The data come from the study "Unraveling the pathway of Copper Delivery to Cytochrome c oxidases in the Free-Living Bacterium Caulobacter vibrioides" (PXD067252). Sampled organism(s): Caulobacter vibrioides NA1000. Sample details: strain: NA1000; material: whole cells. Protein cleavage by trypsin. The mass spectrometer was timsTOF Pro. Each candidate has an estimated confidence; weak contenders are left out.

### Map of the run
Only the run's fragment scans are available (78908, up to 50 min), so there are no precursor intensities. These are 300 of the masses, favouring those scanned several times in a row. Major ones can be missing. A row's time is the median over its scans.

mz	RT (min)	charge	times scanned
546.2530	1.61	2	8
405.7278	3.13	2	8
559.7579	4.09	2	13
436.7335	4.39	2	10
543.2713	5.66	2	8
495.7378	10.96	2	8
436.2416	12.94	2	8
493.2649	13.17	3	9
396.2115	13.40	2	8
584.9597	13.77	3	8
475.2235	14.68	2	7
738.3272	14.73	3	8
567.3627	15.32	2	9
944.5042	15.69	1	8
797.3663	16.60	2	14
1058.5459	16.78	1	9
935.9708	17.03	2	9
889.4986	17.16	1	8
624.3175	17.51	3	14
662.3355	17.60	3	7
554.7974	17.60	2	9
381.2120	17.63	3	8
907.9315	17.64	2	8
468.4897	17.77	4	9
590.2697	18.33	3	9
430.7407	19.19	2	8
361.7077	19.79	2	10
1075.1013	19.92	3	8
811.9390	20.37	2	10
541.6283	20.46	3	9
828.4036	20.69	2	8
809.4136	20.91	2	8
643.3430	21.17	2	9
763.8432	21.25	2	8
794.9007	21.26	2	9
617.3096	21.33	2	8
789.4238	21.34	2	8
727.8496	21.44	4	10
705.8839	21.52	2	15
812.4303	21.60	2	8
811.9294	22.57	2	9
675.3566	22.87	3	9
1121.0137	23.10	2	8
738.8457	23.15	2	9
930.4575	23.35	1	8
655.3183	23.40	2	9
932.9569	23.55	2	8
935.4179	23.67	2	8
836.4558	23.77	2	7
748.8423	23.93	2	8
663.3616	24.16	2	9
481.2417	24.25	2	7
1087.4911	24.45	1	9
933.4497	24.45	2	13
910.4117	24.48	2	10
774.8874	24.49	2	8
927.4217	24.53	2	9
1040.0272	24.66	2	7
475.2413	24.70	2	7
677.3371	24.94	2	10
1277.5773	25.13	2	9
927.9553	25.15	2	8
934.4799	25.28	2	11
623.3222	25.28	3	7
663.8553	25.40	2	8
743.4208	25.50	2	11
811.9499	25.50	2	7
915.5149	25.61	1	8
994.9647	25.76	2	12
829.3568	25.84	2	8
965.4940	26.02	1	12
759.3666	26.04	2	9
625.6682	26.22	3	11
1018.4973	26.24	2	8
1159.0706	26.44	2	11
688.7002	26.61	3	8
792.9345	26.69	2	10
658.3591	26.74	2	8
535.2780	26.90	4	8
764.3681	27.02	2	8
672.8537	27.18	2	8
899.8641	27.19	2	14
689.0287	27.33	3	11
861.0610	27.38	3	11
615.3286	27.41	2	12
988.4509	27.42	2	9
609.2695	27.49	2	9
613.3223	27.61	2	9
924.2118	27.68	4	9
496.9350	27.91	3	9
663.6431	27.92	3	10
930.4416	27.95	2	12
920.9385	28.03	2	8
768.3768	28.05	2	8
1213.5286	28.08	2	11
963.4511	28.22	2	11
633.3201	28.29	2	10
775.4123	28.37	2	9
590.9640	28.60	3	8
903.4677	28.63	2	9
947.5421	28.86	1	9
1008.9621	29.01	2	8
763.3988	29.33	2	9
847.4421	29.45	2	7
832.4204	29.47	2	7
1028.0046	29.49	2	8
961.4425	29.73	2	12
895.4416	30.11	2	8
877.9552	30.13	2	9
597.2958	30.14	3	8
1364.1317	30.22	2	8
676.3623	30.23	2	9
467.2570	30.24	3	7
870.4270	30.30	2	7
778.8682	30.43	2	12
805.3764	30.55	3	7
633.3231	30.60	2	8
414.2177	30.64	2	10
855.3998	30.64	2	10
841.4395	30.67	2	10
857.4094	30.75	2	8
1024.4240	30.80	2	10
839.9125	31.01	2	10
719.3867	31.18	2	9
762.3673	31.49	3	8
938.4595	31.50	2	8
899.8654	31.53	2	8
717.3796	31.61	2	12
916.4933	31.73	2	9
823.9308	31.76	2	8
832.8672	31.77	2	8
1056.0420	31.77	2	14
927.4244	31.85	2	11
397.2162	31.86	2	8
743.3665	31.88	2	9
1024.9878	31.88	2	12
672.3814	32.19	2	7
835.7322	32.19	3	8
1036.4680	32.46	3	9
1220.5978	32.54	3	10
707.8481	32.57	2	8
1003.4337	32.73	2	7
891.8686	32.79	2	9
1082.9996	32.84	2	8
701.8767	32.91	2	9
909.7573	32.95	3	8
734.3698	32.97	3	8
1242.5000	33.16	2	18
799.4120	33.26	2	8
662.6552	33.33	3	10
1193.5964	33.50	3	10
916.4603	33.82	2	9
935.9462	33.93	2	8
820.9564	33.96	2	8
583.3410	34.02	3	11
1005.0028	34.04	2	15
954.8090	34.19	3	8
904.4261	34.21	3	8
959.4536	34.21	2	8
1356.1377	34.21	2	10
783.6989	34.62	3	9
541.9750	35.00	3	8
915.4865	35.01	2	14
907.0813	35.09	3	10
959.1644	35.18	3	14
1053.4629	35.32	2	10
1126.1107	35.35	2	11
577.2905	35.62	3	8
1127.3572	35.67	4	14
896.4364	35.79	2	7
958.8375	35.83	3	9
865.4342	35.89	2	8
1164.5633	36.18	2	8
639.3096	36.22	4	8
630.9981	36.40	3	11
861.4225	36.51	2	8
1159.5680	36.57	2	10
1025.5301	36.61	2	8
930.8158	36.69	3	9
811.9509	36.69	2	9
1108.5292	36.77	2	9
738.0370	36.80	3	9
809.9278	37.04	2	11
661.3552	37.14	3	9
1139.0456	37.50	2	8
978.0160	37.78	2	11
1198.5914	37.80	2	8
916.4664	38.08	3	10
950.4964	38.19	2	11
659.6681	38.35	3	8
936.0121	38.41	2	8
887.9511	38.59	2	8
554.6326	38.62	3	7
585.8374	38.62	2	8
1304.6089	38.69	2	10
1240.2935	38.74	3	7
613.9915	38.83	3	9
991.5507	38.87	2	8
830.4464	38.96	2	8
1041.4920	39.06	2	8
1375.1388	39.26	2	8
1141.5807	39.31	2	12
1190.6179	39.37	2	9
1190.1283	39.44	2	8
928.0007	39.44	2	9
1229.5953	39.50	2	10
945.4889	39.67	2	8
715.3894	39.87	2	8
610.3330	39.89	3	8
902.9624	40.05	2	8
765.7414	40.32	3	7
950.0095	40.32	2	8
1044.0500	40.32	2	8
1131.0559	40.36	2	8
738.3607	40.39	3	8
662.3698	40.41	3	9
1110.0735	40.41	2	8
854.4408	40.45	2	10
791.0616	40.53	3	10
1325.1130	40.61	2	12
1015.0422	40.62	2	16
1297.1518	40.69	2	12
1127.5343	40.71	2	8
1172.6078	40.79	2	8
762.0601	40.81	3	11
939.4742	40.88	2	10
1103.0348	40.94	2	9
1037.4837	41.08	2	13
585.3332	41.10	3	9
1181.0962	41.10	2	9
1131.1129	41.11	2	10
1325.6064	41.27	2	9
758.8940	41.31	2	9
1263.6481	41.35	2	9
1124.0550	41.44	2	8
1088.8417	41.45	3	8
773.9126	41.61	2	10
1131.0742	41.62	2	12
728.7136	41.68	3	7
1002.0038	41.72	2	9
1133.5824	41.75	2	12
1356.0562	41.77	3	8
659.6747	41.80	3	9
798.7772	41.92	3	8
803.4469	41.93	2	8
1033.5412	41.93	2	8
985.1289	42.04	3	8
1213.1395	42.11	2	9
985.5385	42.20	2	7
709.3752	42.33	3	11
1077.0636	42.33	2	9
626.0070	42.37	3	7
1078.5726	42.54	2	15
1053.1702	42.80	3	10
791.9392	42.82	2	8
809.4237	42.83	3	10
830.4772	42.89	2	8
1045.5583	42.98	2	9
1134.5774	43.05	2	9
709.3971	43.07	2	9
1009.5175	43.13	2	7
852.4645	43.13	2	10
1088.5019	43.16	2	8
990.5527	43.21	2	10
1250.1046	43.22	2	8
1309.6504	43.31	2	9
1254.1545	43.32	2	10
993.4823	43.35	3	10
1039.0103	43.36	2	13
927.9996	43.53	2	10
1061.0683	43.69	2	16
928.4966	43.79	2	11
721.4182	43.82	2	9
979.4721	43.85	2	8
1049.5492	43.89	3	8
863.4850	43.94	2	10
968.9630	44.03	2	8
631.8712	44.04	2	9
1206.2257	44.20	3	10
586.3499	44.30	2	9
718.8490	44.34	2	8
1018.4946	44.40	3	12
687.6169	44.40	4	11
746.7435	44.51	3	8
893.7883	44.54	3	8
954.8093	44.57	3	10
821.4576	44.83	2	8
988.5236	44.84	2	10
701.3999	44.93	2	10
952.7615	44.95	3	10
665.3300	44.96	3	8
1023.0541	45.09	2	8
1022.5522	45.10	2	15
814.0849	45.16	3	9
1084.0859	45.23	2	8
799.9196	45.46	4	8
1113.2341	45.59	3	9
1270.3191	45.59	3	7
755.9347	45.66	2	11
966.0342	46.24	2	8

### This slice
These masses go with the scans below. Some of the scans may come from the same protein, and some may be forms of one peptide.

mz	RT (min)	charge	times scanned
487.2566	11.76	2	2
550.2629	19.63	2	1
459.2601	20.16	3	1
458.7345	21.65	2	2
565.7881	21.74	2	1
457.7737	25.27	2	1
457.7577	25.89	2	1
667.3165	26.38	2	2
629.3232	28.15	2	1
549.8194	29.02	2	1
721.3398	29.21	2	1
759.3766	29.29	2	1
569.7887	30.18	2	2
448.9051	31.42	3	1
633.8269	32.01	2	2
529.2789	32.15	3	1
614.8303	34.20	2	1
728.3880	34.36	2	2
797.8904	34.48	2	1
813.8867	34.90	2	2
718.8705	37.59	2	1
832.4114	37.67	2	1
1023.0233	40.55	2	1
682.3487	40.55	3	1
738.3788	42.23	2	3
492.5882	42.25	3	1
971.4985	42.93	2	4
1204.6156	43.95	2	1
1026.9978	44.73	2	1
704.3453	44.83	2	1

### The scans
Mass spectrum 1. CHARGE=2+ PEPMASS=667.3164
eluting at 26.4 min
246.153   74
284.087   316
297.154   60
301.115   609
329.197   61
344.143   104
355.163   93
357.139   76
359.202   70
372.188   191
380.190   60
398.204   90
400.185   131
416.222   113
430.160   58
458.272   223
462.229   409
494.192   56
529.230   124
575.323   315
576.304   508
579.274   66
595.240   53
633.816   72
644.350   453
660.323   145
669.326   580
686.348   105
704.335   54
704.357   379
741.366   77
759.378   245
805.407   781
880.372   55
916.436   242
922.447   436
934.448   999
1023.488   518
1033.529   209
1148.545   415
Assignment: GQDVETELSEAR
Assignment confidence: confident, 99%
From: Ribosomal RNA small subunit methyltransferase G (rsmG, B8GW32)
Peak annotations:
246.153   74 = y2
284.087   316 = b3-NH3
297.154   60 = unknown
301.115   609 = b3
329.197   61 = unknown
344.143   104 = unknown
355.163   93 = unknown
357.139   76 = unknown
359.202   70 = unknown
372.188   191 = a4
380.190   60 = unknown
398.204   90 = unknown
400.185   131 = b4
416.222   113 = unknown
430.160   58 = unknown
458.272   223 = unknown
462.229   409 = y4
494.192   56 = unknown
529.230   124 = b5
575.323   315 = y5
576.304   508 = unknown
579.274   66 = unknown
595.240   53 = unknown
633.816   72 = unknown
644.350   453 = unknown
660.323   145 = unknown
669.326   580 = unknown
686.348   105 = y6-H2O
704.335   54 = unknown
704.357   379 = y6
741.366   77 = unknown
759.378   245 = unknown
805.407   781 = y7
880.372   55 = unknown
916.436   242 = y8-H2O
922.447   436 = unknown
934.448   999 = y8
1023.488   518 = unknown
1033.529   209 = y9
1148.545   415 = y10

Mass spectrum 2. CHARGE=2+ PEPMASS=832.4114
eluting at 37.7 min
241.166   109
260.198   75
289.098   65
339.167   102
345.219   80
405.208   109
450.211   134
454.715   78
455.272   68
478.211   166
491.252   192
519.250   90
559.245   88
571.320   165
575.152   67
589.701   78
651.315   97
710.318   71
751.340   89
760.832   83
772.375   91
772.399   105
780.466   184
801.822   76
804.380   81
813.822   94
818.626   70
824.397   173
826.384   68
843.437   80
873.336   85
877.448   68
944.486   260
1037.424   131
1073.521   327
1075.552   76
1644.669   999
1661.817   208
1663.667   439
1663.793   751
Assignment: WSGFIETASNPEGLR
Assignment confidence: confident, 99%
From: Endoglucanase H (CCNA_02137, A0A0H3C9N9)
Peak annotations:
241.166   109 = unknown
260.198   75 = unknown
289.098   65 = unknown
339.167   102 = unknown
345.219   80 = unknown
405.208   109 = unknown
450.211   134 = unknown
454.715   78 = unknown
455.272   68 = unknown
478.211   166 = b4
491.252   192 = unknown
519.250   90 = unknown
559.245   88 = unknown
571.320   165 = y5
575.152   67 = unknown
589.701   78 = unknown
651.315   97 = unknown
710.318   71 = unknown
751.340   89 = unknown
760.832   83 = unknown
772.375   91 = unknown
772.399   105 = y7
780.466   184 = unknown
801.822   76 = unknown
804.380   81 = unknown
813.822   94 = unknown
818.626   70 = unknown
824.397   173 = unknown
826.384   68 = unknown
843.437   80 = y8
873.336   85 = unknown
877.448   68 = unknown
944.486   260 = y9
1037.424   131 = unknown
1073.521   327 = y10
1075.552   76 = unknown
1644.669   999 = unknown
1661.817   208 = unknown
1663.667   439 = unknown
1663.793   751 = unknown

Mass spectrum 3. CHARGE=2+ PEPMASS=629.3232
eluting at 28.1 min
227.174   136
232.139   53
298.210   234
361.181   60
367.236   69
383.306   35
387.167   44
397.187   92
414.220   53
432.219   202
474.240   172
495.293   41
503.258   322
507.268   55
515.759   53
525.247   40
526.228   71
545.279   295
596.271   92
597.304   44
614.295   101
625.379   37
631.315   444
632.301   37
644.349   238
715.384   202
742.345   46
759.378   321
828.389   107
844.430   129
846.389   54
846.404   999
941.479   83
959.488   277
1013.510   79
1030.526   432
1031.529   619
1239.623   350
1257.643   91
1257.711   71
Assignment: QVWEAVAGGNAR
Assignment confidence: confident, 99%
From: Replication restart protein PriA (priA, A0A0H3C3D4)
Peak annotations:
227.174   136 = unknown
232.139   53 = unknown
298.210   234 = unknown
361.181   60 = unknown
367.236   69 = unknown
383.306   35 = unknown
387.167   44 = internal WEA
397.187   92 = b3-NH3
414.220   53 = b3
432.219   202 = unknown
474.240   172 = y5
495.293   41 = unknown
503.258   322 = unknown
507.268   55 = unknown
515.759   53 = y10++
525.247   40 = b4-H2O
526.228   71 = b4-NH3
545.279   295 = y6
596.271   92 = unknown
597.304   44 = unknown
614.295   101 = b5
625.379   37 = unknown
631.315   444 = unknown
632.301   37 = unknown
644.349   238 = y7
715.384   202 = y8
742.345   46 = unknown
759.378   321 = unknown
828.389   107 = unknown
844.430   129 = y9
846.389   54 = unknown
846.404   999 = unknown
941.479   83 = unknown
959.488   277 = unknown
1013.510   79 = unknown
1030.526   432 = y10
1031.529   619 = unknown
1239.623   350 = unknown
1257.643   91 = parent
1257.711   71 = unknown
Likely co-fragmented peptide: LIALSQQAAEGR (2+, m/z 628.85): b2 227.174, y2 232.139, y3 361.181, y4 432.219, y5 503.258, y6 631.315, y7 759.378, y8 846.404, y9 959.488

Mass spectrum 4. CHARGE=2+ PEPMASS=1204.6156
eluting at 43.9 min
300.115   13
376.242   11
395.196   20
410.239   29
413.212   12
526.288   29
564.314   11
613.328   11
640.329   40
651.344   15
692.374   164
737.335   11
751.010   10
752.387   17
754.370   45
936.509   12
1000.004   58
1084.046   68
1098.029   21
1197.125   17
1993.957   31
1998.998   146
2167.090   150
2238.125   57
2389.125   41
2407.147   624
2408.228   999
Assignment: VAAPAPGQPGQSFTYALTFESLR
Assignment confidence: probable, 90%
From: ABC transporter, periplasmic component (CCNA_02275, A0A0H3C9E9)
Peak annotations:
300.115   13 = unknown
376.242   11 = unknown
395.196   20 = unknown
410.239   29 = b5
413.212   12 = unknown
526.288   29 = unknown
564.314   11 = b7
613.328   11 = unknown
640.329   40 = unknown
651.344   15 = y5
692.374   164 = b8
737.335   11 = unknown
751.010   10 = unknown
752.387   17 = y6
754.370   45 = unknown
936.509   12 = y8
1000.004   58 = y18++
1084.046   68 = y20++
1098.029   21 = unknown
1197.125   17 = unknown
1993.957   31 = unknown
1998.998   146 = y18
2167.090   150 = y20
2238.125   57 = y21
2389.125   41 = unknown
2407.147   624 = unknown
2408.228   999 = parent

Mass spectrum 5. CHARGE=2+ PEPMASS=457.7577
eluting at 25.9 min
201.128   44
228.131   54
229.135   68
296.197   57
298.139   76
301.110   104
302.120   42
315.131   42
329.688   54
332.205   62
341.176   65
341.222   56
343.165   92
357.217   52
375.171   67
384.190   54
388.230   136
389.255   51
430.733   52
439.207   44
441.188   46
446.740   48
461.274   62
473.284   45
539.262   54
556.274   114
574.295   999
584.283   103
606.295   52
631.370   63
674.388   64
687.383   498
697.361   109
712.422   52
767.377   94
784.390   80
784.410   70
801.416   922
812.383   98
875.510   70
Assignment: LNIDAGGVR
Assignment confidence: confident, 99%
From: Vanillate demethylase oxygenase subunit A vanA (vanA, A0A0H3CAL1)
Peak annotations:
201.128   44 = unknown
228.131   54 = b2
229.135   68 = unknown
296.197   57 = unknown
298.139   76 = unknown
301.110   104 = unknown
302.120   42 = unknown
315.131   42 = unknown
329.688   54 = unknown
332.205   62 = unknown
341.176   65 = unknown
341.222   56 = b3
343.165   92 = unknown
357.217   52 = unknown
375.171   67 = unknown
384.190   54 = unknown
388.230   136 = y4
389.255   51 = unknown
430.733   52 = unknown
439.207   44 = unknown
441.188   46 = unknown
446.740   48 = unknown
461.274   62 = unknown
473.284   45 = unknown
539.262   54 = unknown
556.274   114 = y6-H2O
574.295   999 = y6
584.283   103 = unknown
606.295   52 = unknown
631.370   63 = unknown
674.388   64 = unknown
687.383   498 = y7
697.361   109 = unknown
712.422   52 = unknown
767.377   94 = unknown
784.390   80 = y8-NH3
784.410   70 = unknown
801.416   922 = y8
812.383   98 = unknown
875.510   70 = unknown

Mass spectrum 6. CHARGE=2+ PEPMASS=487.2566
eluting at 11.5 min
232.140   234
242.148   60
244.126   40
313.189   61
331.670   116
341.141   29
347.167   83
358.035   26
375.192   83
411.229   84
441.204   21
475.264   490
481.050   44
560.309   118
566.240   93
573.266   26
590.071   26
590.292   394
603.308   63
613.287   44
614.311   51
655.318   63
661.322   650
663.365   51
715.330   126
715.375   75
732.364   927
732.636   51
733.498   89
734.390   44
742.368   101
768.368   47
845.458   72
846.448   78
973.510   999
Assignment: GAIAADKDGR
Assignment confidence: confident, 99%
From: CopY/TcrY family transcriptional repressor (CCNA_01712, A0A0H3C8M5)
Peak annotations:
232.140   234 = y2
242.148   60 = b3
244.126   40 = unknown
313.189   61 = b4
331.670   116 = unknown
341.141   29 = unknown
347.167   83 = y3
358.035   26 = unknown
375.192   83 = unknown
411.229   84 = unknown
441.204   21 = unknown
475.264   490 = y4
481.050   44 = unknown
560.309   118 = unknown
566.240   93 = unknown
573.266   26 = y5-NH3
590.071   26 = unknown
590.292   394 = y5
603.308   63 = unknown
613.287   44 = unknown
614.311   51 = unknown
655.318   63 = unknown
661.322   650 = y6
663.365   51 = unknown
715.330   126 = y7-NH3
715.375   75 = unknown
732.364   927 = y7
732.636   51 = unknown
733.498   89 = unknown
734.390   44 = unknown
742.368   101 = b8
768.368   47 = unknown
845.458   72 = y8
846.448   78 = unknown
973.510   999 = parent

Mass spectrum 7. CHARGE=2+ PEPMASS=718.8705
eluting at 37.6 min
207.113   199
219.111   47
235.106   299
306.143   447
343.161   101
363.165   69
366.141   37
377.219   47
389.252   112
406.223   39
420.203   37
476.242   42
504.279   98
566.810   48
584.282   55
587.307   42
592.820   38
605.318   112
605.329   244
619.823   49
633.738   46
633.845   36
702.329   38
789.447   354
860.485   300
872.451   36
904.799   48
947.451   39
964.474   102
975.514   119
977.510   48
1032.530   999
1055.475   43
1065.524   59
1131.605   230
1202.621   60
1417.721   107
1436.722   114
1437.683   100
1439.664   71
Assignment: SFAVGDAALTDTIR
Assignment confidence: confident, 99%
From: Vanillate demethylase oxygenase subunit A vanA (vanA, A0A0H3CAL1)
Peak annotations:
207.113   199 = a2
219.111   47 = internal FA
235.106   299 = b2
306.143   447 = b3
343.161   101 = internal AVGD
363.165   69 = unknown
366.141   37 = unknown
377.219   47 = unknown
389.252   112 = y3
406.223   39 = unknown
420.203   37 = unknown
476.242   42 = unknown
504.279   98 = y4
566.810   48 = unknown
584.282   55 = unknown
587.307   42 = unknown
592.820   38 = y12-H2O++
605.318   112 = unknown
605.329   244 = y5
619.823   49 = unknown
633.738   46 = unknown
633.845   36 = unknown
702.329   38 = unknown
789.447   354 = y7
860.485   300 = y8
872.451   36 = unknown
904.799   48 = unknown
947.451   39 = unknown
964.474   102 = unknown
975.514   119 = y9
977.510   48 = unknown
1032.530   999 = y10
1055.475   43 = unknown
1065.524   59 = unknown
1131.605   230 = y11
1202.621   60 = unknown
1417.721   107 = unknown
1436.722   114 = unknown
1437.683   100 = unknown
1439.664   71 = unknown

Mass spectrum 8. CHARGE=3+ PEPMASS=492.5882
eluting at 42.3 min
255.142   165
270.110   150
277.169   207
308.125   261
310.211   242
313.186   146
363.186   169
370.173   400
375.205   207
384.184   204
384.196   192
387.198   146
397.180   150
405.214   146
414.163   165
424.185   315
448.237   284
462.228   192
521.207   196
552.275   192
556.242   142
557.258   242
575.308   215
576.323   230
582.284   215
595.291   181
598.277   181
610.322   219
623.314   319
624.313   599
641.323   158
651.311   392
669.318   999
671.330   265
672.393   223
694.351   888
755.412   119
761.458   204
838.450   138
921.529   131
Assignment: SPGDGAALLAAFETR
Assignment confidence: confident, 99%
From: Bifunctional protein HldE (hldE, Q9A2C5)
Peak annotations:
255.142   165 = unknown
270.110   150 = internal PGD
277.169   207 = unknown
308.125   261 = unknown
310.211   242 = unknown
313.186   146 = internal GAAL
363.186   169 = unknown
370.173   400 = unknown
375.205   207 = unknown
384.184   204 = unknown
384.196   192 = unknown
387.198   146 = y3-H2O
397.180   150 = unknown
405.214   146 = y3
414.163   165 = b5
424.185   315 = unknown
448.237   284 = unknown
462.228   192 = unknown
521.207   196 = unknown
552.275   192 = y4
556.242   142 = b7
557.258   242 = unknown
575.308   215 = unknown
576.323   230 = unknown
582.284   215 = unknown
595.291   181 = unknown
598.277   181 = unknown
610.322   219 = unknown
623.314   319 = y5
624.313   599 = unknown
641.323   158 = a8
651.311   392 = b8-H2O
669.318   999 = b8
671.330   265 = unknown
672.393   223 = unknown
694.351   888 = y6
755.412   119 = unknown
761.458   204 = unknown
838.450   138 = unknown
921.529   131 = unknown

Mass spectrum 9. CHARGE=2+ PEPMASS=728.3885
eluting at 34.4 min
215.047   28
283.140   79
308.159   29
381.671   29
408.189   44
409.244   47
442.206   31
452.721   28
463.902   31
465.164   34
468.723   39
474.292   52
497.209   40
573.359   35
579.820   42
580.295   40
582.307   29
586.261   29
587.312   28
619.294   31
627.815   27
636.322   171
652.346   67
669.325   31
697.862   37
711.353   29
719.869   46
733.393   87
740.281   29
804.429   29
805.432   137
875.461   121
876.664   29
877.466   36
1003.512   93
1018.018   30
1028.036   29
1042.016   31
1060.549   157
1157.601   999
Assignment: ALNPGQAAC[Carbamidomethyl]VDVLK
Assignment confidence: confident, 99%
From: Replication restart protein PriA (priA, A0A0H3C3D4)
Peak annotations:
215.047   28 = unknown
283.140   79 = internal PGQ
308.159   29 = unknown
381.671   29 = unknown
408.189   44 = unknown
409.244   47 = unknown
442.206   31 = unknown
452.721   28 = unknown
463.902   31 = unknown
465.164   34 = unknown
468.723   39 = unknown
474.292   52 = y4
497.209   40 = unknown
573.359   35 = y5
579.820   42 = unknown
580.295   40 = unknown
582.307   29 = unknown
586.261   29 = unknown
587.312   28 = unknown
619.294   31 = unknown
627.815   27 = y12-NH3++
636.322   171 = y12++
652.346   67 = b7
669.325   31 = unknown
697.862   37 = unknown
711.353   29 = unknown
719.869   46 = parent-NH3++
733.393   87 = y6
740.281   29 = unknown
804.429   29 = y7
805.432   137 = unknown
875.461   121 = y8
876.664   29 = unknown
877.466   36 = unknown
1003.512   93 = y9
1018.018   30 = unknown
1028.036   29 = unknown
1042.016   31 = unknown
1060.549   157 = y10
1157.601   999 = y11

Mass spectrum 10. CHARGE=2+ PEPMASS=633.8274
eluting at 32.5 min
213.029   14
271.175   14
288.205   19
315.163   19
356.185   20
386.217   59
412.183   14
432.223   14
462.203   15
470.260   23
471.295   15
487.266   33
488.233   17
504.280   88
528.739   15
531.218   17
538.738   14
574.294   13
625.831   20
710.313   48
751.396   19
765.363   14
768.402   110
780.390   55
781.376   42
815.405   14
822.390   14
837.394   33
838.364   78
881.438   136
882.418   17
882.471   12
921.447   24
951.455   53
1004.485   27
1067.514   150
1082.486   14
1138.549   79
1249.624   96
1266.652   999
Assignment: KAWTFESELR
Assignment confidence: confident, 99%
From: Ribosomal RNA small subunit methyltransferase G (rsmG, B8GW32)
Peak annotations:
213.029   14 = unknown
271.175   14 = y2-NH3
288.205   19 = y2
315.163   19 = unknown
356.185   20 = unknown
386.217   59 = b3
412.183   14 = unknown
432.223   14 = y7-H2O++
462.203   15 = unknown
470.260   23 = unknown
471.295   15 = unknown
487.266   33 = b4
488.233   17 = unknown
504.280   88 = y4
528.739   15 = unknown
531.218   17 = unknown
538.738   14 = unknown
574.294   13 = unknown
625.831   20 = unknown
710.313   48 = unknown
751.396   19 = unknown
765.363   14 = unknown
768.402   110 = unknown
780.390   55 = y6
781.376   42 = unknown
815.405   14 = unknown
822.390   14 = unknown
837.394   33 = unknown
838.364   78 = unknown
881.438   136 = y7
882.418   17 = unknown
882.471   12 = unknown
921.447   24 = unknown
951.455   53 = unknown
1004.485   27 = unknown
1067.514   150 = y8
1082.486   14 = unknown
1138.549   79 = y9
1249.624   96 = unknown
1266.652   999 = parent
Likely co-fragmented peptide: LAMIQDAYDAR (2+, m/z 633.81): y6 710.313, y7 838.364, y8 951.455, y9 1082.486

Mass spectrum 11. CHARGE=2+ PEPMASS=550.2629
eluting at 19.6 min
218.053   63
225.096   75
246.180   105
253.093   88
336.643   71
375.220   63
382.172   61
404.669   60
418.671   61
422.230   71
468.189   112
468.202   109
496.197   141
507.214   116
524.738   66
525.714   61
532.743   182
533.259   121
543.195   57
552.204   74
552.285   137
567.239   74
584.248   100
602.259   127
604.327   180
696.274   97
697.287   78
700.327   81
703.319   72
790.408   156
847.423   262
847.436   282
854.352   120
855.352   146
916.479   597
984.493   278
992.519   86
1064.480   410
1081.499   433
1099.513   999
Assignment: DHGWAEGTVK
Assignment confidence: confident, 99%
From: CopY/TcrY family transcriptional repressor (CCNA_01712, A0A0H3C8M5)
Peak annotations:
218.053   63 = unknown
225.096   75 = a2
246.180   105 = y2
253.093   88 = b2
336.643   71 = unknown
375.220   63 = unknown
382.172   61 = unknown
404.669   60 = unknown
418.671   61 = b8-H2O++
422.230   71 = unknown
468.189   112 = unknown
468.202   109 = b9-H2O++
496.197   141 = b4
507.214   116 = unknown
524.738   66 = unknown
525.714   61 = unknown
532.743   182 = unknown
533.259   121 = unknown
543.195   57 = unknown
552.204   74 = unknown
552.285   137 = unknown
567.239   74 = b5
584.248   100 = unknown
602.259   127 = unknown
604.327   180 = y6
696.274   97 = b6
697.287   78 = unknown
700.327   81 = unknown
703.319   72 = unknown
790.408   156 = y7
847.423   262 = unknown
847.436   282 = y8
854.352   120 = b8
855.352   146 = unknown
916.479   597 = unknown
984.493   278 = y9
992.519   86 = unknown
1064.480   410 = unknown
1081.499   433 = unknown
1099.513   999 = parent

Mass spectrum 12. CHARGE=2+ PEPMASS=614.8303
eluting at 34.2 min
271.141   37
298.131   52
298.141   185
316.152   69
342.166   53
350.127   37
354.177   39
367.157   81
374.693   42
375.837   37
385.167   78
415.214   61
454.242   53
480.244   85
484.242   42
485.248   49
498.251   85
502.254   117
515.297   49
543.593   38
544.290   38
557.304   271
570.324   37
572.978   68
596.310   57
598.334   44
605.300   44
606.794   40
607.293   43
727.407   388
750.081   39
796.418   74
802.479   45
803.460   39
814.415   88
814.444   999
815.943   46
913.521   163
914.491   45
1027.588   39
Assignment: DSLVSIGPGVER
Assignment confidence: probable, 90%
From: Replication restart protein PriA (priA, A0A0H3C3D4)
Peak annotations:
271.141   37 = unknown
298.131   52 = unknown
298.141   185 = b3-H2O
316.152   69 = b3
342.166   53 = unknown
350.127   37 = unknown
354.177   39 = unknown
367.157   81 = unknown
374.693   42 = unknown
375.837   37 = unknown
385.167   78 = unknown
415.214   61 = b4
454.242   53 = unknown
480.244   85 = unknown
484.242   42 = b5-H2O
485.248   49 = unknown
498.251   85 = unknown
502.254   117 = b5
515.297   49 = unknown
543.593   38 = unknown
544.290   38 = unknown
557.304   271 = y5
570.324   37 = unknown
572.978   68 = unknown
596.310   57 = y6-H2O
598.334   44 = unknown
605.300   44 = unknown
606.794   40 = unknown
607.293   43 = unknown
727.407   388 = y7
750.081   39 = unknown
796.418   74 = y8-H2O
802.479   45 = unknown
803.460   39 = unknown
814.415   88 = unknown
814.444   999 = y8
815.943   46 = unknown
913.521   163 = y9
914.491   45 = unknown
1027.588   39 = unknown

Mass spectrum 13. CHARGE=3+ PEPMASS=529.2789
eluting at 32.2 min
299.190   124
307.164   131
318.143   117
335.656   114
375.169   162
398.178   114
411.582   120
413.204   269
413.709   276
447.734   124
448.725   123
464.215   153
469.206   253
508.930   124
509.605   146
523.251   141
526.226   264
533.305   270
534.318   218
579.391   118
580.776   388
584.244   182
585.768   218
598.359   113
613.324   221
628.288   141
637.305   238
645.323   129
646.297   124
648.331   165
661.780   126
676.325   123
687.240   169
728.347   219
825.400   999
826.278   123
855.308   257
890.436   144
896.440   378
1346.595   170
Assignment: ALLQTYAPDHAVMR
Assignment confidence: probable, 90%
From: Replication restart protein PriA (priA, A0A0H3C3D4)
Peak annotations:
299.190   124 = unknown
307.164   131 = y5++
318.143   117 = unknown
335.656   114 = unknown
375.169   162 = unknown
398.178   114 = unknown
411.582   120 = unknown
413.204   269 = y7++
413.709   276 = y7++ 13C
447.734   124 = unknown
448.725   123 = y8++
464.215   153 = internal QTYA
469.206   253 = unknown
508.930   124 = unknown
509.605   146 = unknown
523.251   141 = unknown
526.226   264 = unknown
533.305   270 = unknown
534.318   218 = unknown
579.391   118 = unknown
580.776   388 = y10++
584.244   182 = unknown
585.768   218 = unknown
598.359   113 = unknown
613.324   221 = y5
628.288   141 = unknown
637.305   238 = unknown
645.323   129 = unknown
646.297   124 = unknown
648.331   165 = unknown
661.780   126 = unknown
676.325   123 = unknown
687.240   169 = unknown
728.347   219 = y6
825.400   999 = y7
826.278   123 = unknown
855.308   257 = unknown
890.436   144 = unknown
896.440   378 = y8
1346.595   170 = unknown

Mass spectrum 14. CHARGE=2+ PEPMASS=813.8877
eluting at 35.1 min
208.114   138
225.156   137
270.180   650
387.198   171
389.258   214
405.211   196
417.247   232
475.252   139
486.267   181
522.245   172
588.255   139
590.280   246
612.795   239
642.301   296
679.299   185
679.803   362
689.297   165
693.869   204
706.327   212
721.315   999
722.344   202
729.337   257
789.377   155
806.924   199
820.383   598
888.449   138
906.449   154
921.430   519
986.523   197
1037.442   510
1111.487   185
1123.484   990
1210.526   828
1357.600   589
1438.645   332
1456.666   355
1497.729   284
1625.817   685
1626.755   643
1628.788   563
Assignment: VAVFSSDTVMDAEGAK
Assignment confidence: confident, 99%
From: Replication restart protein PriA (priA, A0A0H3C3D4)
Peak annotations:
208.114   138 = unknown
225.156   137 = unknown
270.180   650 = b3
387.198   171 = unknown
389.258   214 = unknown
405.211   196 = internal AVFS
417.247   232 = b4
475.252   139 = y5
486.267   181 = b5-H2O
522.245   172 = unknown
588.255   139 = unknown
590.280   246 = y6
612.795   239 = unknown
642.301   296 = unknown
679.299   185 = y13++
679.803   362 = unknown
689.297   165 = unknown
693.869   204 = unknown
706.327   212 = b7
721.315   999 = y7
722.344   202 = unknown
729.337   257 = unknown
789.377   155 = b8-H2O
806.924   199 = unknown
820.383   598 = y8
888.449   138 = b9-H2O
906.449   154 = b9
921.430   519 = y9
986.523   197 = unknown
1037.442   510 = unknown
1111.487   185 = unknown
1123.484   990 = y11
1210.526   828 = y12
1357.600   589 = y13
1438.645   332 = y14-H2O
1456.666   355 = y14
1497.729   284 = unknown
1625.817   685 = unknown
1626.755   643 = parent
1628.788   563 = unknown

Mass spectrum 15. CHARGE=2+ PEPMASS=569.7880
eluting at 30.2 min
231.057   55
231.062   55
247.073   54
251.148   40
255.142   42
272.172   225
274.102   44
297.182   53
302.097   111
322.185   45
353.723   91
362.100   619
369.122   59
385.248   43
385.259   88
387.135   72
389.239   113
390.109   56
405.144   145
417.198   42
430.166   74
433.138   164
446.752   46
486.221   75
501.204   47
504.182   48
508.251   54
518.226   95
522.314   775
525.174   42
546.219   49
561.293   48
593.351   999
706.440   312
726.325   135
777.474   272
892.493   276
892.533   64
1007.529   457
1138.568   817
Assignment: MDDALAHLPR
Assignment confidence: confident, 99%
From: Bifunctional protein HldE (hldE, Q9A2C5)
Peak annotations:
231.057   55 = unknown
231.062   55 = internal DD
247.073   54 = b2
251.148   40 = internal HL
255.142   42 = y2-NH3
272.172   225 = y2
274.102   44 = unknown
297.182   53 = y5++
302.097   111 = internal DDA
322.185   45 = internal LAH
353.723   91 = y6++
362.100   619 = b3
369.122   59 = unknown
385.248   43 = unknown
385.259   88 = y3
387.135   72 = unknown
389.239   113 = y7++
390.109   56 = unknown
405.144   145 = a4
417.198   42 = unknown
430.166   74 = unknown
433.138   164 = b4
446.752   46 = y8++
486.221   75 = unknown
501.204   47 = unknown
504.182   48 = unknown
508.251   54 = unknown
518.226   95 = a5
522.314   775 = y4
525.174   42 = unknown
546.219   49 = b5
561.293   48 = unknown
593.351   999 = y5
706.440   312 = y6
726.325   135 = unknown
777.474   272 = y7
892.493   276 = y8
892.533   64 = unknown
1007.529   457 = y9
1138.568   817 = parent

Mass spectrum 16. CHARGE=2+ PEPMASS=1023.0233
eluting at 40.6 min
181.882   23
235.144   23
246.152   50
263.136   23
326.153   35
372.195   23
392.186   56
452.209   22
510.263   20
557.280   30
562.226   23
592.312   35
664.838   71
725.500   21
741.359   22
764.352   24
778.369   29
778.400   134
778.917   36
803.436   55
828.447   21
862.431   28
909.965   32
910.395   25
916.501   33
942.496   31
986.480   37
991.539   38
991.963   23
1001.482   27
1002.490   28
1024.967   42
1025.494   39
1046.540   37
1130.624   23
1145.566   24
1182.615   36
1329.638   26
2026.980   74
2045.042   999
Assignment: YVEVPGAFHEILVETDAR
Assignment confidence: probable, 90%
From: Lysophospholipase L2 (CCNA_02336, A0A0H3CAE8)
Peak annotations:
181.882   23 = unknown
235.144   23 = a2
246.152   50 = y2
263.136   23 = b2
326.153   35 = unknown
372.195   23 = unknown
392.186   56 = b3
452.209   22 = unknown
510.263   20 = unknown
557.280   30 = unknown
562.226   23 = unknown
592.312   35 = unknown
664.838   71 = unknown
725.500   21 = unknown
741.359   22 = unknown
764.352   24 = unknown
778.369   29 = unknown
778.400   134 = unknown
778.917   36 = unknown
803.436   55 = y7
828.447   21 = unknown
862.431   28 = unknown
909.965   32 = unknown
910.395   25 = unknown
916.501   33 = y8
942.496   31 = unknown
986.480   37 = unknown
991.539   38 = unknown
991.963   23 = unknown
1001.482   27 = unknown
1002.490   28 = unknown
1024.967   42 = unknown
1025.494   39 = unknown
1046.540   37 = unknown
1130.624   23 = unknown
1145.566   24 = unknown
1182.615   36 = y10
1329.638   26 = unknown
2026.980   74 = unknown
2045.042   999 = unknown

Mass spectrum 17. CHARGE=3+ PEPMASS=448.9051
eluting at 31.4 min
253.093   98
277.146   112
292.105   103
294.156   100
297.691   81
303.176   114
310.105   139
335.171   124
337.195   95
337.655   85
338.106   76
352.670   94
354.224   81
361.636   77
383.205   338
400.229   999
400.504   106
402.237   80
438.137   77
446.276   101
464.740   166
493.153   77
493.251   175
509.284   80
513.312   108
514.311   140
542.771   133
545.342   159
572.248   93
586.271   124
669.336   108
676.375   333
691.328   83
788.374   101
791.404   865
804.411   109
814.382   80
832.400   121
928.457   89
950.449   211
Assignment: IFVGHDYLPAGR
Assignment confidence: confident, 99%
From: Zn-dependent hydrolase, glyoxalase II family (CCNA_02959, A0A0H3CAE6)
Peak annotations:
253.093   98 = internal HD
277.146   112 = unknown
292.105   103 = unknown
294.156   100 = internal VGH
297.691   81 = unknown
303.176   114 = y3
310.105   139 = unknown
335.171   124 = b6++
337.195   95 = unknown
337.655   85 = unknown
338.106   76 = unknown
352.670   94 = unknown
354.224   81 = unknown
361.636   77 = unknown
383.205   338 = y4-NH3
400.229   999 = y4
400.504   106 = unknown
402.237   80 = unknown
438.137   77 = unknown
446.276   101 = unknown
464.740   166 = y8++
493.153   77 = unknown
493.251   175 = y9++
509.284   80 = unknown
513.312   108 = y5
514.311   140 = unknown
542.771   133 = y10++
545.342   159 = unknown
572.248   93 = unknown
586.271   124 = unknown
669.336   108 = b6
676.375   333 = y6
691.328   83 = unknown
788.374   101 = unknown
791.404   865 = y7
804.411   109 = unknown
814.382   80 = b7-H2O
832.400   121 = b7
928.457   89 = y8
950.449   211 = unknown

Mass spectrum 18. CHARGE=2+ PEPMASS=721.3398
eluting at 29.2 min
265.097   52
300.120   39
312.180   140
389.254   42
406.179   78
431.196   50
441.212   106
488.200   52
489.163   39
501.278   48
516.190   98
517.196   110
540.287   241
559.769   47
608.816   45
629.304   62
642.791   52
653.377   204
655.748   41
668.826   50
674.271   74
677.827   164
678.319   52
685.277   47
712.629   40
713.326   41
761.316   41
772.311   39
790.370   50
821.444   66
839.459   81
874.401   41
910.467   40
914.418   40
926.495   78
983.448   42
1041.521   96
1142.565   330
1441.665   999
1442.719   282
Assignment: SPDTDSWLVEHR
Assignment confidence: confident, 99%
From: Replication restart protein PriA (priA, A0A0H3C3D4)
Peak annotations:
265.097   52 = unknown
300.120   39 = b3
312.180   140 = y2
389.254   42 = unknown
406.179   78 = unknown
431.196   50 = unknown
441.212   106 = y3
488.200   52 = a5
489.163   39 = unknown
501.278   48 = unknown
516.190   98 = b5
517.196   110 = unknown
540.287   241 = y4
559.769   47 = unknown
608.816   45 = unknown
629.304   62 = y10++
642.791   52 = unknown
653.377   204 = y5
655.748   41 = unknown
668.826   50 = y11-H2O++
674.271   74 = unknown
677.827   164 = y11++
678.319   52 = unknown
685.277   47 = unknown
712.629   40 = unknown
713.326   41 = unknown
761.316   41 = unknown
772.311   39 = unknown
790.370   50 = unknown
821.444   66 = y6-H2O
839.459   81 = y6
874.401   41 = unknown
910.467   40 = unknown
914.418   40 = unknown
926.495   78 = y7
983.448   42 = b9-H2O
1041.521   96 = y8
1142.565   330 = y9
1441.665   999 = unknown
1442.719   282 = unknown

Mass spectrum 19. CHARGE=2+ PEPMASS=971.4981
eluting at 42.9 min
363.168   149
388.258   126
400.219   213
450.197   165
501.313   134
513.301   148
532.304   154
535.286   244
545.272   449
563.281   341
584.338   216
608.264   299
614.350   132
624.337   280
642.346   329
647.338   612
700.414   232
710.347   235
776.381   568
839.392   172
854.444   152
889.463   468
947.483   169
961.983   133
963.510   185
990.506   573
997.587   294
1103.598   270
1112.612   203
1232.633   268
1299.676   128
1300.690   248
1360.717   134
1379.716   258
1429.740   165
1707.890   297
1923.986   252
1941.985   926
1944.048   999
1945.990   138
Assignment: unassigned
Seems to contain ions of: YAQSLFELTIENGSLQK (2+, m/z 971.00): b3 363.168, y3 388.258, b4 450.197, b5 563.281, b6 710.347, b7 839.392

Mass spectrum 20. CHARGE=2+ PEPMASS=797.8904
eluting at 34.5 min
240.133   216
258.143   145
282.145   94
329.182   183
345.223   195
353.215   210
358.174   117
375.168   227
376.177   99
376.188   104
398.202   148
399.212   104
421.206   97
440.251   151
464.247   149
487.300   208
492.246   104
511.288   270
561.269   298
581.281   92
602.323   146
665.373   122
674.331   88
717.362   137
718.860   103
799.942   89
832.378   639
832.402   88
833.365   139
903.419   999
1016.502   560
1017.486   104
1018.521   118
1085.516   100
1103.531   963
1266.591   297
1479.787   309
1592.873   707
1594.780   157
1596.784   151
Assignment: ASVAYSLADDDAALGR
Assignment confidence: confident, 99%
From: Endoglucanase H (CCNA_02137, A0A0H3C9N9)
Peak annotations:
240.133   216 = b3-H2O
258.143   145 = b3
282.145   94 = unknown
329.182   183 = b4
345.223   195 = y3
353.215   210 = unknown
358.174   117 = unknown
375.168   227 = unknown
376.177   99 = unknown
376.188   104 = unknown
398.202   148 = unknown
399.212   104 = unknown
421.206   97 = internal SVAY
440.251   151 = unknown
464.247   149 = a5
487.300   208 = y5
492.246   104 = b5
511.288   270 = unknown
561.269   298 = b6-H2O
581.281   92 = unknown
602.323   146 = y6
665.373   122 = unknown
674.331   88 = unknown
717.362   137 = y7
718.860   103 = y14++
799.942   89 = unknown
832.378   639 = y8
832.402   88 = unknown
833.365   139 = unknown
903.419   999 = y9
1016.502   560 = y10
1017.486   104 = unknown
1018.521   118 = unknown
1085.516   100 = y11-H2O
1103.531   963 = y11
1266.591   297 = y12
1479.787   309 = unknown
1592.873   707 = unknown
1594.780   157 = parent
1596.784   151 = unknown

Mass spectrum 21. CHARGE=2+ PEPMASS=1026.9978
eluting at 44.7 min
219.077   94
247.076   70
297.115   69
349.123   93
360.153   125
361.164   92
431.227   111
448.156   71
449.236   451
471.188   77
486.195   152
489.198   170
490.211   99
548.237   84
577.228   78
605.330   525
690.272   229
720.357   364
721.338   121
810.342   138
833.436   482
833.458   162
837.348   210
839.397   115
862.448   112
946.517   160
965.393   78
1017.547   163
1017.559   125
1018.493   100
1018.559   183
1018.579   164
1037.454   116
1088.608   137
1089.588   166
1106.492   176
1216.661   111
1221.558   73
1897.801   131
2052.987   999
Assignment: DMLESGGFQAALLDGVTGSGK
Assignment confidence: confident, 99%
From: Replication restart protein PriA (priA, A0A0H3C3D4)
Peak annotations:
219.077   94 = a2
247.076   70 = b2
297.115   69 = unknown
349.123   93 = unknown
360.153   125 = b3
361.164   92 = unknown
431.227   111 = y5-H2O
448.156   71 = unknown
449.236   451 = y5
471.188   77 = b4-H2O
486.195   152 = unknown
489.198   170 = b4
490.211   99 = unknown
548.237   84 = unknown
577.228   78 = unknown
605.330   525 = y7
690.272   229 = b7
720.357   364 = y8
721.338   121 = unknown
810.342   138 = unknown
833.436   482 = y9
833.458   162 = unknown
837.348   210 = b8
839.397   115 = unknown
862.448   112 = unknown
946.517   160 = y10
965.393   78 = b9
1017.547   163 = unknown
1017.559   125 = y11
1018.493   100 = parent-NH3++
1018.559   183 = unknown
1018.579   164 = unknown
1037.454   116 = unknown
1088.608   137 = y12
1089.588   166 = unknown
1106.492   176 = unknown
1216.661   111 = y13
1221.558   73 = unknown
1897.801   131 = unknown
2052.987   999 = parent

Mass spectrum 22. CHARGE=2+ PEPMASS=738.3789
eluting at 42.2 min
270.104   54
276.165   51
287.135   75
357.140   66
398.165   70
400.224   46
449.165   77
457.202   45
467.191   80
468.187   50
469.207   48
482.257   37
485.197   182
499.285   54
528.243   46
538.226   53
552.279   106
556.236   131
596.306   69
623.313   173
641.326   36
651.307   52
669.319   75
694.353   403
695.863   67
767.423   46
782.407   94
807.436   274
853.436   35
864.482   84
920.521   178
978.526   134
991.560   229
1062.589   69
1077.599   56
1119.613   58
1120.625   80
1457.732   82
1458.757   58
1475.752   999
The same neutral mass as scan 8, in a different charge state and at about the same time. Shared peaks include scan 8's b7, b8, y4, y5 and y6.
Assignment: SPGDGAALLAAFETR
Assignment confidence: confident, 99%
From: Bifunctional protein HldE (hldE, Q9A2C5)
Peak annotations:
270.104   54 = unknown
276.165   51 = y2
287.135   75 = unknown
357.140   66 = b4
398.165   70 = internal PGDGA
400.224   46 = unknown
449.165   77 = unknown
457.202   45 = a6
467.191   80 = b6-H2O
468.187   50 = unknown
469.207   48 = internal PGDGAA
482.257   37 = unknown
485.197   182 = b6
499.285   54 = unknown
528.243   46 = a7
538.226   53 = b7-H2O
552.279   106 = y4
556.236   131 = b7
596.306   69 = unknown
623.313   173 = y5
641.326   36 = a8
651.307   52 = b8-H2O
669.319   75 = b8
694.353   403 = y6
695.863   67 = unknown
767.423   46 = unknown
782.407   94 = b9
807.436   274 = y7
853.436   35 = b10
864.482   84 = unknown
920.521   178 = y8
978.526   134 = unknown
991.560   229 = y9
1062.589   69 = y10
1077.599   56 = unknown
1119.613   58 = y11
1120.625   80 = y11 13C
1457.732   82 = unknown
1458.757   58 = unknown
1475.752   999 = parent
Likely co-fragmented peptide: TGQLVNPFTALTSK (2+, m/z 738.91): b3 287.135, b5 499.285, y8 864.482, y9 978.526, y10 1077.599

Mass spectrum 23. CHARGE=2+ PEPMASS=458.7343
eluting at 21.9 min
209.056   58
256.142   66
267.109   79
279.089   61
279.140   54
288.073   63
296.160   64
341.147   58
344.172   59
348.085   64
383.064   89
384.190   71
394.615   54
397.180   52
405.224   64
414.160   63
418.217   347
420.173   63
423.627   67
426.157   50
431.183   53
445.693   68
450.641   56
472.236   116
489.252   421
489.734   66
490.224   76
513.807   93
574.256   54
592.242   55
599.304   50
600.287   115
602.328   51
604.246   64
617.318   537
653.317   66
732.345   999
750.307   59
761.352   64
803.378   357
Assignment: LADQAGWR
Assignment confidence: confident, 99%
From: Molybdopterin converting factor, small subunit (moaD, A0A0H3C533)
Peak annotations:
209.056   58 = unknown
256.142   66 = unknown
267.109   79 = unknown
279.089   61 = unknown
279.140   54 = unknown
288.073   63 = unknown
296.160   64 = unknown
341.147   58 = unknown
344.172   59 = y2-NH3
348.085   64 = unknown
383.064   89 = unknown
384.190   71 = unknown
394.615   54 = unknown
397.180   52 = unknown
405.224   64 = unknown
414.160   63 = unknown
418.217   347 = y3
420.173   63 = unknown
423.627   67 = unknown
426.157   50 = unknown
431.183   53 = unknown
445.693   68 = unknown
450.641   56 = unknown
472.236   116 = y4-NH3
489.252   421 = y4
489.734   66 = unknown
490.224   76 = unknown
513.807   93 = unknown
574.256   54 = unknown
592.242   55 = unknown
599.304   50 = unknown
600.287   115 = y5-NH3
602.328   51 = unknown
604.246   64 = unknown
617.318   537 = y5
653.317   66 = unknown
732.345   999 = y6
750.307   59 = unknown
761.352   64 = unknown
803.378   357 = y7

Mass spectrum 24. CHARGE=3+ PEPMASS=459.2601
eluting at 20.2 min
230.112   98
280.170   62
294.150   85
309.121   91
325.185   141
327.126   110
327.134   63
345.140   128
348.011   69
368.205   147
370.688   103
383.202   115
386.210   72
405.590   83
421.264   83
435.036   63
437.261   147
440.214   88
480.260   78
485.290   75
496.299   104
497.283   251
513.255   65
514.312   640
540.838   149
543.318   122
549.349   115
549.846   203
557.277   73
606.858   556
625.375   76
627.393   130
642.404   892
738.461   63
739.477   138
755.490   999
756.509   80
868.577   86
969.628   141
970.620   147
Assignment: YDGATLIKPNRK
Assignment confidence: confident, 99%
From: Bifunctional protein HldE (hldE, Q9A2C5)
Peak annotations:
230.112   98 = unknown
280.170   62 = unknown
294.150   85 = unknown
309.121   91 = unknown
325.185   141 = unknown
327.126   110 = unknown
327.134   63 = unknown
345.140   128 = internal DGAT
348.011   69 = unknown
368.205   147 = internal PNR
370.688   103 = unknown
383.202   115 = unknown
386.210   72 = unknown
405.590   83 = unknown
421.264   83 = unknown
435.036   63 = unknown
437.261   147 = unknown
440.214   88 = unknown
480.260   78 = b9++
485.290   75 = unknown
496.299   104 = y4-H2O
497.283   251 = y4-NH3
513.255   65 = unknown
514.312   640 = y4
540.838   149 = y10-NH3++
543.318   122 = unknown
549.349   115 = y10++
549.846   203 = unknown
557.277   73 = unknown
606.858   556 = y11++
625.375   76 = y5-NH3
627.393   130 = unknown
642.404   892 = y5
738.461   63 = y6-NH3
739.477   138 = unknown
755.490   999 = y6
756.509   80 = unknown
868.577   86 = y7
969.628   141 = y8
970.620   147 = unknown

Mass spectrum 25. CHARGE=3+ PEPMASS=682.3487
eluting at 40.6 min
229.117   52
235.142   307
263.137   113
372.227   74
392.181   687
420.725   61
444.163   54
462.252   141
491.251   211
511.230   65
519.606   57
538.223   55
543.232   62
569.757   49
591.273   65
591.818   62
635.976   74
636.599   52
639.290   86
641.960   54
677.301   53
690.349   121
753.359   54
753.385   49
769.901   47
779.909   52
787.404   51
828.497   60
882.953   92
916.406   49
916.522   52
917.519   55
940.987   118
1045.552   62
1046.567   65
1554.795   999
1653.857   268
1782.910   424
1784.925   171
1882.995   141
Assignment: YVEVPGAFHEILVETDAR
Assignment confidence: probable, 90%
From: Lysophospholipase L2 (CCNA_02336, A0A0H3CAE8)
Peak annotations:
229.117   52 = internal VE
235.142   307 = a2
263.137   113 = b2
372.227   74 = unknown
392.181   687 = b3
420.725   61 = unknown
444.163   54 = unknown
462.252   141 = unknown
491.251   211 = b4
511.230   65 = unknown
519.606   57 = unknown
538.223   55 = unknown
543.232   62 = unknown
569.757   49 = unknown
591.273   65 = y5
591.818   62 = y10++
635.976   74 = unknown
636.599   52 = unknown
639.290   86 = internal PGAFHE
641.960   54 = unknown
677.301   53 = unknown
690.349   121 = y6
753.359   54 = unknown
753.385   49 = unknown
769.901   47 = unknown
779.909   52 = unknown
787.404   51 = unknown
828.497   60 = unknown
882.953   92 = y16-H2O++
916.406   49 = unknown
916.522   52 = y8
917.519   55 = y8 13C
940.987   118 = unknown
1045.552   62 = y9
1046.567   65 = unknown
1554.795   999 = y14
1653.857   268 = y15
1782.910   424 = y16
1784.925   171 = unknown
1882.995   141 = unknown

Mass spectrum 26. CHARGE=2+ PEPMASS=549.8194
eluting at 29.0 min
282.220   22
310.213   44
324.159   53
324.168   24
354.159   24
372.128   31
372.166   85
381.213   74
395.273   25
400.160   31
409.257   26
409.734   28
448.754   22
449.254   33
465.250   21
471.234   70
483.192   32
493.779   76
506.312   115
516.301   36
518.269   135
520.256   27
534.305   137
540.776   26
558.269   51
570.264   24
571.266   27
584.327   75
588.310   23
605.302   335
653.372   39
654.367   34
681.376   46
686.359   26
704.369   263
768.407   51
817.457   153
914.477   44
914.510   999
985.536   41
Assignment: LAPLVSHFSK
Assignment confidence: confident, 99%
From: CopY/TcrY family transcriptional repressor (CCNA_01712, A0A0H3C8M5)
Peak annotations:
282.220   22 = unknown
310.213   44 = internal PLV
324.159   53 = unknown
324.168   24 = internal VSH
354.159   24 = unknown
372.128   31 = unknown
372.166   85 = internal SHF
381.213   74 = y3
395.273   25 = b4
400.160   31 = unknown
409.257   26 = unknown
409.734   28 = unknown
448.754   22 = y8-H2O++
449.254   33 = y8-NH3++
465.250   21 = unknown
471.234   70 = internal VSHF
483.192   32 = unknown
493.779   76 = unknown
506.312   115 = unknown
516.301   36 = unknown
518.269   135 = y4
520.256   27 = unknown
534.305   137 = internal PLVSH
540.776   26 = unknown
558.269   51 = unknown
570.264   24 = unknown
571.266   27 = unknown
584.327   75 = unknown
588.310   23 = unknown
605.302   335 = y5
653.372   39 = unknown
654.367   34 = unknown
681.376   46 = unknown
686.359   26 = y6-H2O
704.369   263 = y6
768.407   51 = unknown
817.457   153 = y7
914.477   44 = unknown
914.510   999 = y8
985.536   41 = y9

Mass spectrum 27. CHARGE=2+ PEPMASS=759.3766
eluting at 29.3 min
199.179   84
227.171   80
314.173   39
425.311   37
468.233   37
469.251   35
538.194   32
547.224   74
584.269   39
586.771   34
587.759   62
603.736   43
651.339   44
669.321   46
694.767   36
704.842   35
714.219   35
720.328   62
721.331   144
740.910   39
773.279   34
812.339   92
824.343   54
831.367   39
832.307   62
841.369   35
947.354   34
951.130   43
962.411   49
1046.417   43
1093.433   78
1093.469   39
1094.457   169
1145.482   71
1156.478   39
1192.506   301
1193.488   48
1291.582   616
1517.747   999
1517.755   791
Assignment: LIVVDEEHDSSFK
Assignment confidence: probable, 90%
From: Replication restart protein PriA (priA, A0A0H3C3D4)
Peak annotations:
199.179   84 = a2
227.171   80 = b2
314.173   39 = unknown
425.311   37 = b4
468.233   37 = unknown
469.251   35 = unknown
538.194   32 = unknown
547.224   74 = y9++
584.269   39 = unknown
586.771   34 = unknown
587.759   62 = unknown
603.736   43 = unknown
651.339   44 = unknown
669.321   46 = unknown
694.767   36 = unknown
704.842   35 = unknown
714.219   35 = unknown
720.328   62 = y6
721.331   144 = unknown
740.910   39 = unknown
773.279   34 = unknown
812.339   92 = unknown
824.343   54 = unknown
831.367   39 = y7-H2O
832.307   62 = unknown
841.369   35 = unknown
947.354   34 = unknown
951.130   43 = unknown
962.411   49 = unknown
1046.417   43 = unknown
1093.433   78 = y9
1093.469   39 = unknown
1094.457   169 = unknown
1145.482   71 = unknown
1156.478   39 = unknown
1192.506   301 = y10
1193.488   48 = unknown
1291.582   616 = y11
1517.747   999 = parent
1517.755   791 = unknown

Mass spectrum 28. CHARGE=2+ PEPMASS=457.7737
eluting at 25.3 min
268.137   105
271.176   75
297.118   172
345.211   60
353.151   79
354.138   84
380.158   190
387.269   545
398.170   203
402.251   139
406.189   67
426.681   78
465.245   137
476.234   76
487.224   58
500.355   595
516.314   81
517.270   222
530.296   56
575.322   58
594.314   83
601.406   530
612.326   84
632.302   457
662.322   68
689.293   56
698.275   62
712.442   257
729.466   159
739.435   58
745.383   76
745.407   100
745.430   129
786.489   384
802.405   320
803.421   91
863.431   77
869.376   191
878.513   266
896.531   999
Assignment: QGQTLVLR
Assignment confidence: confident, 99%
From: Endoglucanase H (CCNA_02137, A0A0H3C9N9)
Peak annotations:
268.137   105 = unknown
271.176   75 = y2-NH3
297.118   172 = b3-NH3
345.211   60 = unknown
353.151   79 = unknown
354.138   84 = unknown
380.158   190 = unknown
387.269   545 = y3
398.170   203 = b4-NH3
402.251   139 = unknown
406.189   67 = unknown
426.681   78 = unknown
465.245   137 = unknown
476.234   76 = unknown
487.224   58 = unknown
500.355   595 = y4
516.314   81 = unknown
517.270   222 = unknown
530.296   56 = unknown
575.322   58 = unknown
594.314   83 = unknown
601.406   530 = y5
612.326   84 = unknown
632.302   457 = unknown
662.322   68 = unknown
689.293   56 = unknown
698.275   62 = unknown
712.442   257 = y6-NH3
729.466   159 = y6
739.435   58 = unknown
745.383   76 = unknown
745.407   100 = unknown
745.430   129 = unknown
786.489   384 = y7
802.405   320 = unknown
803.421   91 = unknown
863.431   77 = unknown
869.376   191 = unknown
878.513   266 = unknown
896.531   999 = unknown
Likely co-fragmented peptide: IGIDDGAVR (2+, m/z 458.25): y4 402.251, y6 632.302, y7 745.383, y8 802.405

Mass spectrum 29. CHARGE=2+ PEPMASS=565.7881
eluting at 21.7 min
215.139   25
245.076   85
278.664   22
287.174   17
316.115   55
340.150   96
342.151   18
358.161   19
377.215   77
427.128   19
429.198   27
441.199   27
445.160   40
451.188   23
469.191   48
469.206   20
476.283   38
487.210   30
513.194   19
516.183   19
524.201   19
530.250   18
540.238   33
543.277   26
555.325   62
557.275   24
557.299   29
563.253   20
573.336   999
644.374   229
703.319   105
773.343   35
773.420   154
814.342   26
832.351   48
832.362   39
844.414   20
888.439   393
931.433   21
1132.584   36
Assignment: EIDEAPVTTR
Assignment confidence: confident, 99%
From: Vanillate demethylase oxygenase subunit A vanA (vanA, A0A0H3CAL1)
Peak annotations:
215.139   25 = a2
245.076   85 = internal DE
278.664   22 = y5-NH3++
287.174   17 = y5++
316.115   55 = internal DEA
340.150   96 = b3-H2O
342.151   18 = unknown
358.161   19 = b3
377.215   77 = y3
427.128   19 = unknown
429.198   27 = internal IDEA
441.199   27 = unknown
445.160   40 = unknown
451.188   23 = unknown
469.191   48 = b4-H2O
469.206   20 = unknown
476.283   38 = y4
487.210   30 = b4
513.194   19 = unknown
516.183   19 = unknown
524.201   19 = unknown
530.250   18 = unknown
540.238   33 = b5-H2O
543.277   26 = unknown
555.325   62 = y5-H2O
557.275   24 = parent-NH3++
557.299   29 = unknown
563.253   20 = unknown
573.336   999 = y5
644.374   229 = y6
703.319   105 = unknown
773.343   35 = unknown
773.420   154 = y7
814.342   26 = unknown
832.351   48 = unknown
832.362   39 = unknown
844.414   20 = unknown
888.439   393 = y8
931.433   21 = unknown
1132.584   36 = unknown

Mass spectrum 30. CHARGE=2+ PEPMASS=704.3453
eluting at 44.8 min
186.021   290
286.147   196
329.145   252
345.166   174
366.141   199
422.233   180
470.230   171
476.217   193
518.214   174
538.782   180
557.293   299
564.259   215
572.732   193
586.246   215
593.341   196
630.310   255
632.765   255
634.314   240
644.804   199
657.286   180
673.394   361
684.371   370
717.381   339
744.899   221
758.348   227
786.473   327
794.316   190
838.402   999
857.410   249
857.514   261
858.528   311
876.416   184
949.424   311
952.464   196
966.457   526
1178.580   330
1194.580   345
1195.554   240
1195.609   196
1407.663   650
Assignment: NVDLQGFMAAWR
Assignment confidence: probable, 90%
From: Replication restart protein PriA (priA, A0A0H3C3D4)
Peak annotations:
186.021   290 = unknown
286.147   196 = unknown
329.145   252 = b3
345.166   174 = unknown
366.141   199 = unknown
422.233   180 = unknown
470.230   171 = unknown
476.217   193 = unknown
518.214   174 = unknown
538.782   180 = unknown
557.293   299 = unknown
564.259   215 = unknown
572.732   193 = unknown
586.246   215 = unknown
593.341   196 = unknown
630.310   255 = unknown
632.765   255 = unknown
634.314   240 = y5
644.804   199 = unknown
657.286   180 = unknown
673.394   361 = unknown
684.371   370 = unknown
717.381   339 = unknown
744.899   221 = unknown
758.348   227 = unknown
786.473   327 = unknown
794.316   190 = unknown
838.402   999 = y7
857.410   249 = unknown
857.514   261 = unknown
858.528   311 = unknown
876.416   184 = unknown
949.424   311 = y8-NH3
952.464   196 = unknown
966.457   526 = y8
1178.580   330 = unknown
1194.580   345 = y10
1195.554   240 = unknown
1195.609   196 = unknown
1407.663   650 = unknown

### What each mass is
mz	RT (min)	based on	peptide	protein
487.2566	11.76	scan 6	GAIAADKDGR	CopY/TcrY family transcriptional repressor (A0A0H3C8M5)
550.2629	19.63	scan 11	DHGWAEGTVK	CopY/TcrY family transcriptional repressor (A0A0H3C8M5)
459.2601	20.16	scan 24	YDGATLIKPNRK	hldE
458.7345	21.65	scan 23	LADQAGWR	moaD
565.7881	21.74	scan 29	EIDEAPVTTR	vanA
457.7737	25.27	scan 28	QGQTLVLR	Endoglucanase H (A0A0H3C9N9)
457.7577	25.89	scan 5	LNIDAGGVR	vanA
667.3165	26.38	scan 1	GQDVETELSEAR	rsmG
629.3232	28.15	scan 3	QVWEAVAGGNAR	priA
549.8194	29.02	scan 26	LAPLVSHFSK	CopY/TcrY family transcriptional repressor (A0A0H3C8M5)
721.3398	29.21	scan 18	SPDTDSWLVEHR	priA
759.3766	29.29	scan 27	LIVVDEEHDSSFK	priA
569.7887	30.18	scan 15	MDDALAHLPR	hldE
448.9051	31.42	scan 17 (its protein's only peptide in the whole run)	IFVGHDYLPAGR	Zn-dependent hydrolase, glyoxalase II family (A0A0H3CAE6) (rests on one peptide)
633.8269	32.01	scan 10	KAWTFESELR	rsmG
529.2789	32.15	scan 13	ALLQTYAPDHAVMR	priA
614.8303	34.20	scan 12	DSLVSIGPGVER	priA
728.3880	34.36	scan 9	ALNPGQAAC[Carbamidomethyl]VDVLK	priA
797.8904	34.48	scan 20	ASVAYSLADDDAALGR	Endoglucanase H (A0A0H3C9N9)
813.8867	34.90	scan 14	VAVFSSDTVMDAEGAK	priA
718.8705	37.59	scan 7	SFAVGDAALTDTIR	vanA
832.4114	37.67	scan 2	WSGFIETASNPEGLR	Endoglucanase H (A0A0H3C9N9)
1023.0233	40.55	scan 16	YVEVPGAFHEILVETDAR	Lysophospholipase L2 (A0A0H3CAE8)
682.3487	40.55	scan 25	YVEVPGAFHEILVETDAR	Lysophospholipase L2 (A0A0H3CAE8)
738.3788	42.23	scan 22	SPGDGAALLAAFETR	hldE
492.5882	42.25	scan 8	SPGDGAALLAAFETR	hldE
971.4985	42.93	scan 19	unknown	-
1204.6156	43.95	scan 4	VAAPAPGQPGQSFTYALTFESLR	ABC transporter, periplasmic component (A0A0H3C9E9)
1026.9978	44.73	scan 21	DMLESGGFQAALLDGVTGSGK	priA
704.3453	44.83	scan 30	NVDLQGFMAAWR	priA

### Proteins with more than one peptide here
- Scans 1 and 10: 2 peptides of Ribosomal RNA small subunit methyltransferase G (rsmG, B8GW32). These scans cover residues 175-196 of its 216 residues.
- Scans 2, 20 and 28: 3 peptides of Endoglucanase H (CCNA_02137, A0A0H3C9N9). These scans cover residues 65-72, 873-888 and 893-907 of its 958 residues.
- Scans 3, 9, 12, 13, 14, 18, 21, 27 and 30: 9 peptides of Replication restart protein PriA (priA, A0A0H3C3D4). These scans cover residues 185-219, 277-288, 306-318, 437-448, 475-486, 500-515, 587-600 and 687-698 of its 719 residues.
- Scans 5, 7 and 29: 3 peptides of Vanillate demethylase oxygenase subunit A vanA (vanA, A0A0H3CAL1). These scans cover residues 179-188, 285-298 and 330-338 of its 358 residues.
- Scans 6, 11 and 26: 3 peptides of CopY/TcrY family transcriptional repressor (CCNA_01712, A0A0H3C8M5). These scans cover residues 37-46, 56-65 and 95-104 of its 127 residues.
- Scans 8, 15, 22 and 24: 3 peptides of Bifunctional protein HldE (hldE, Q9A2C5). These scans cover residues 1-10, 130-144 and 192-203 of its 483 residues.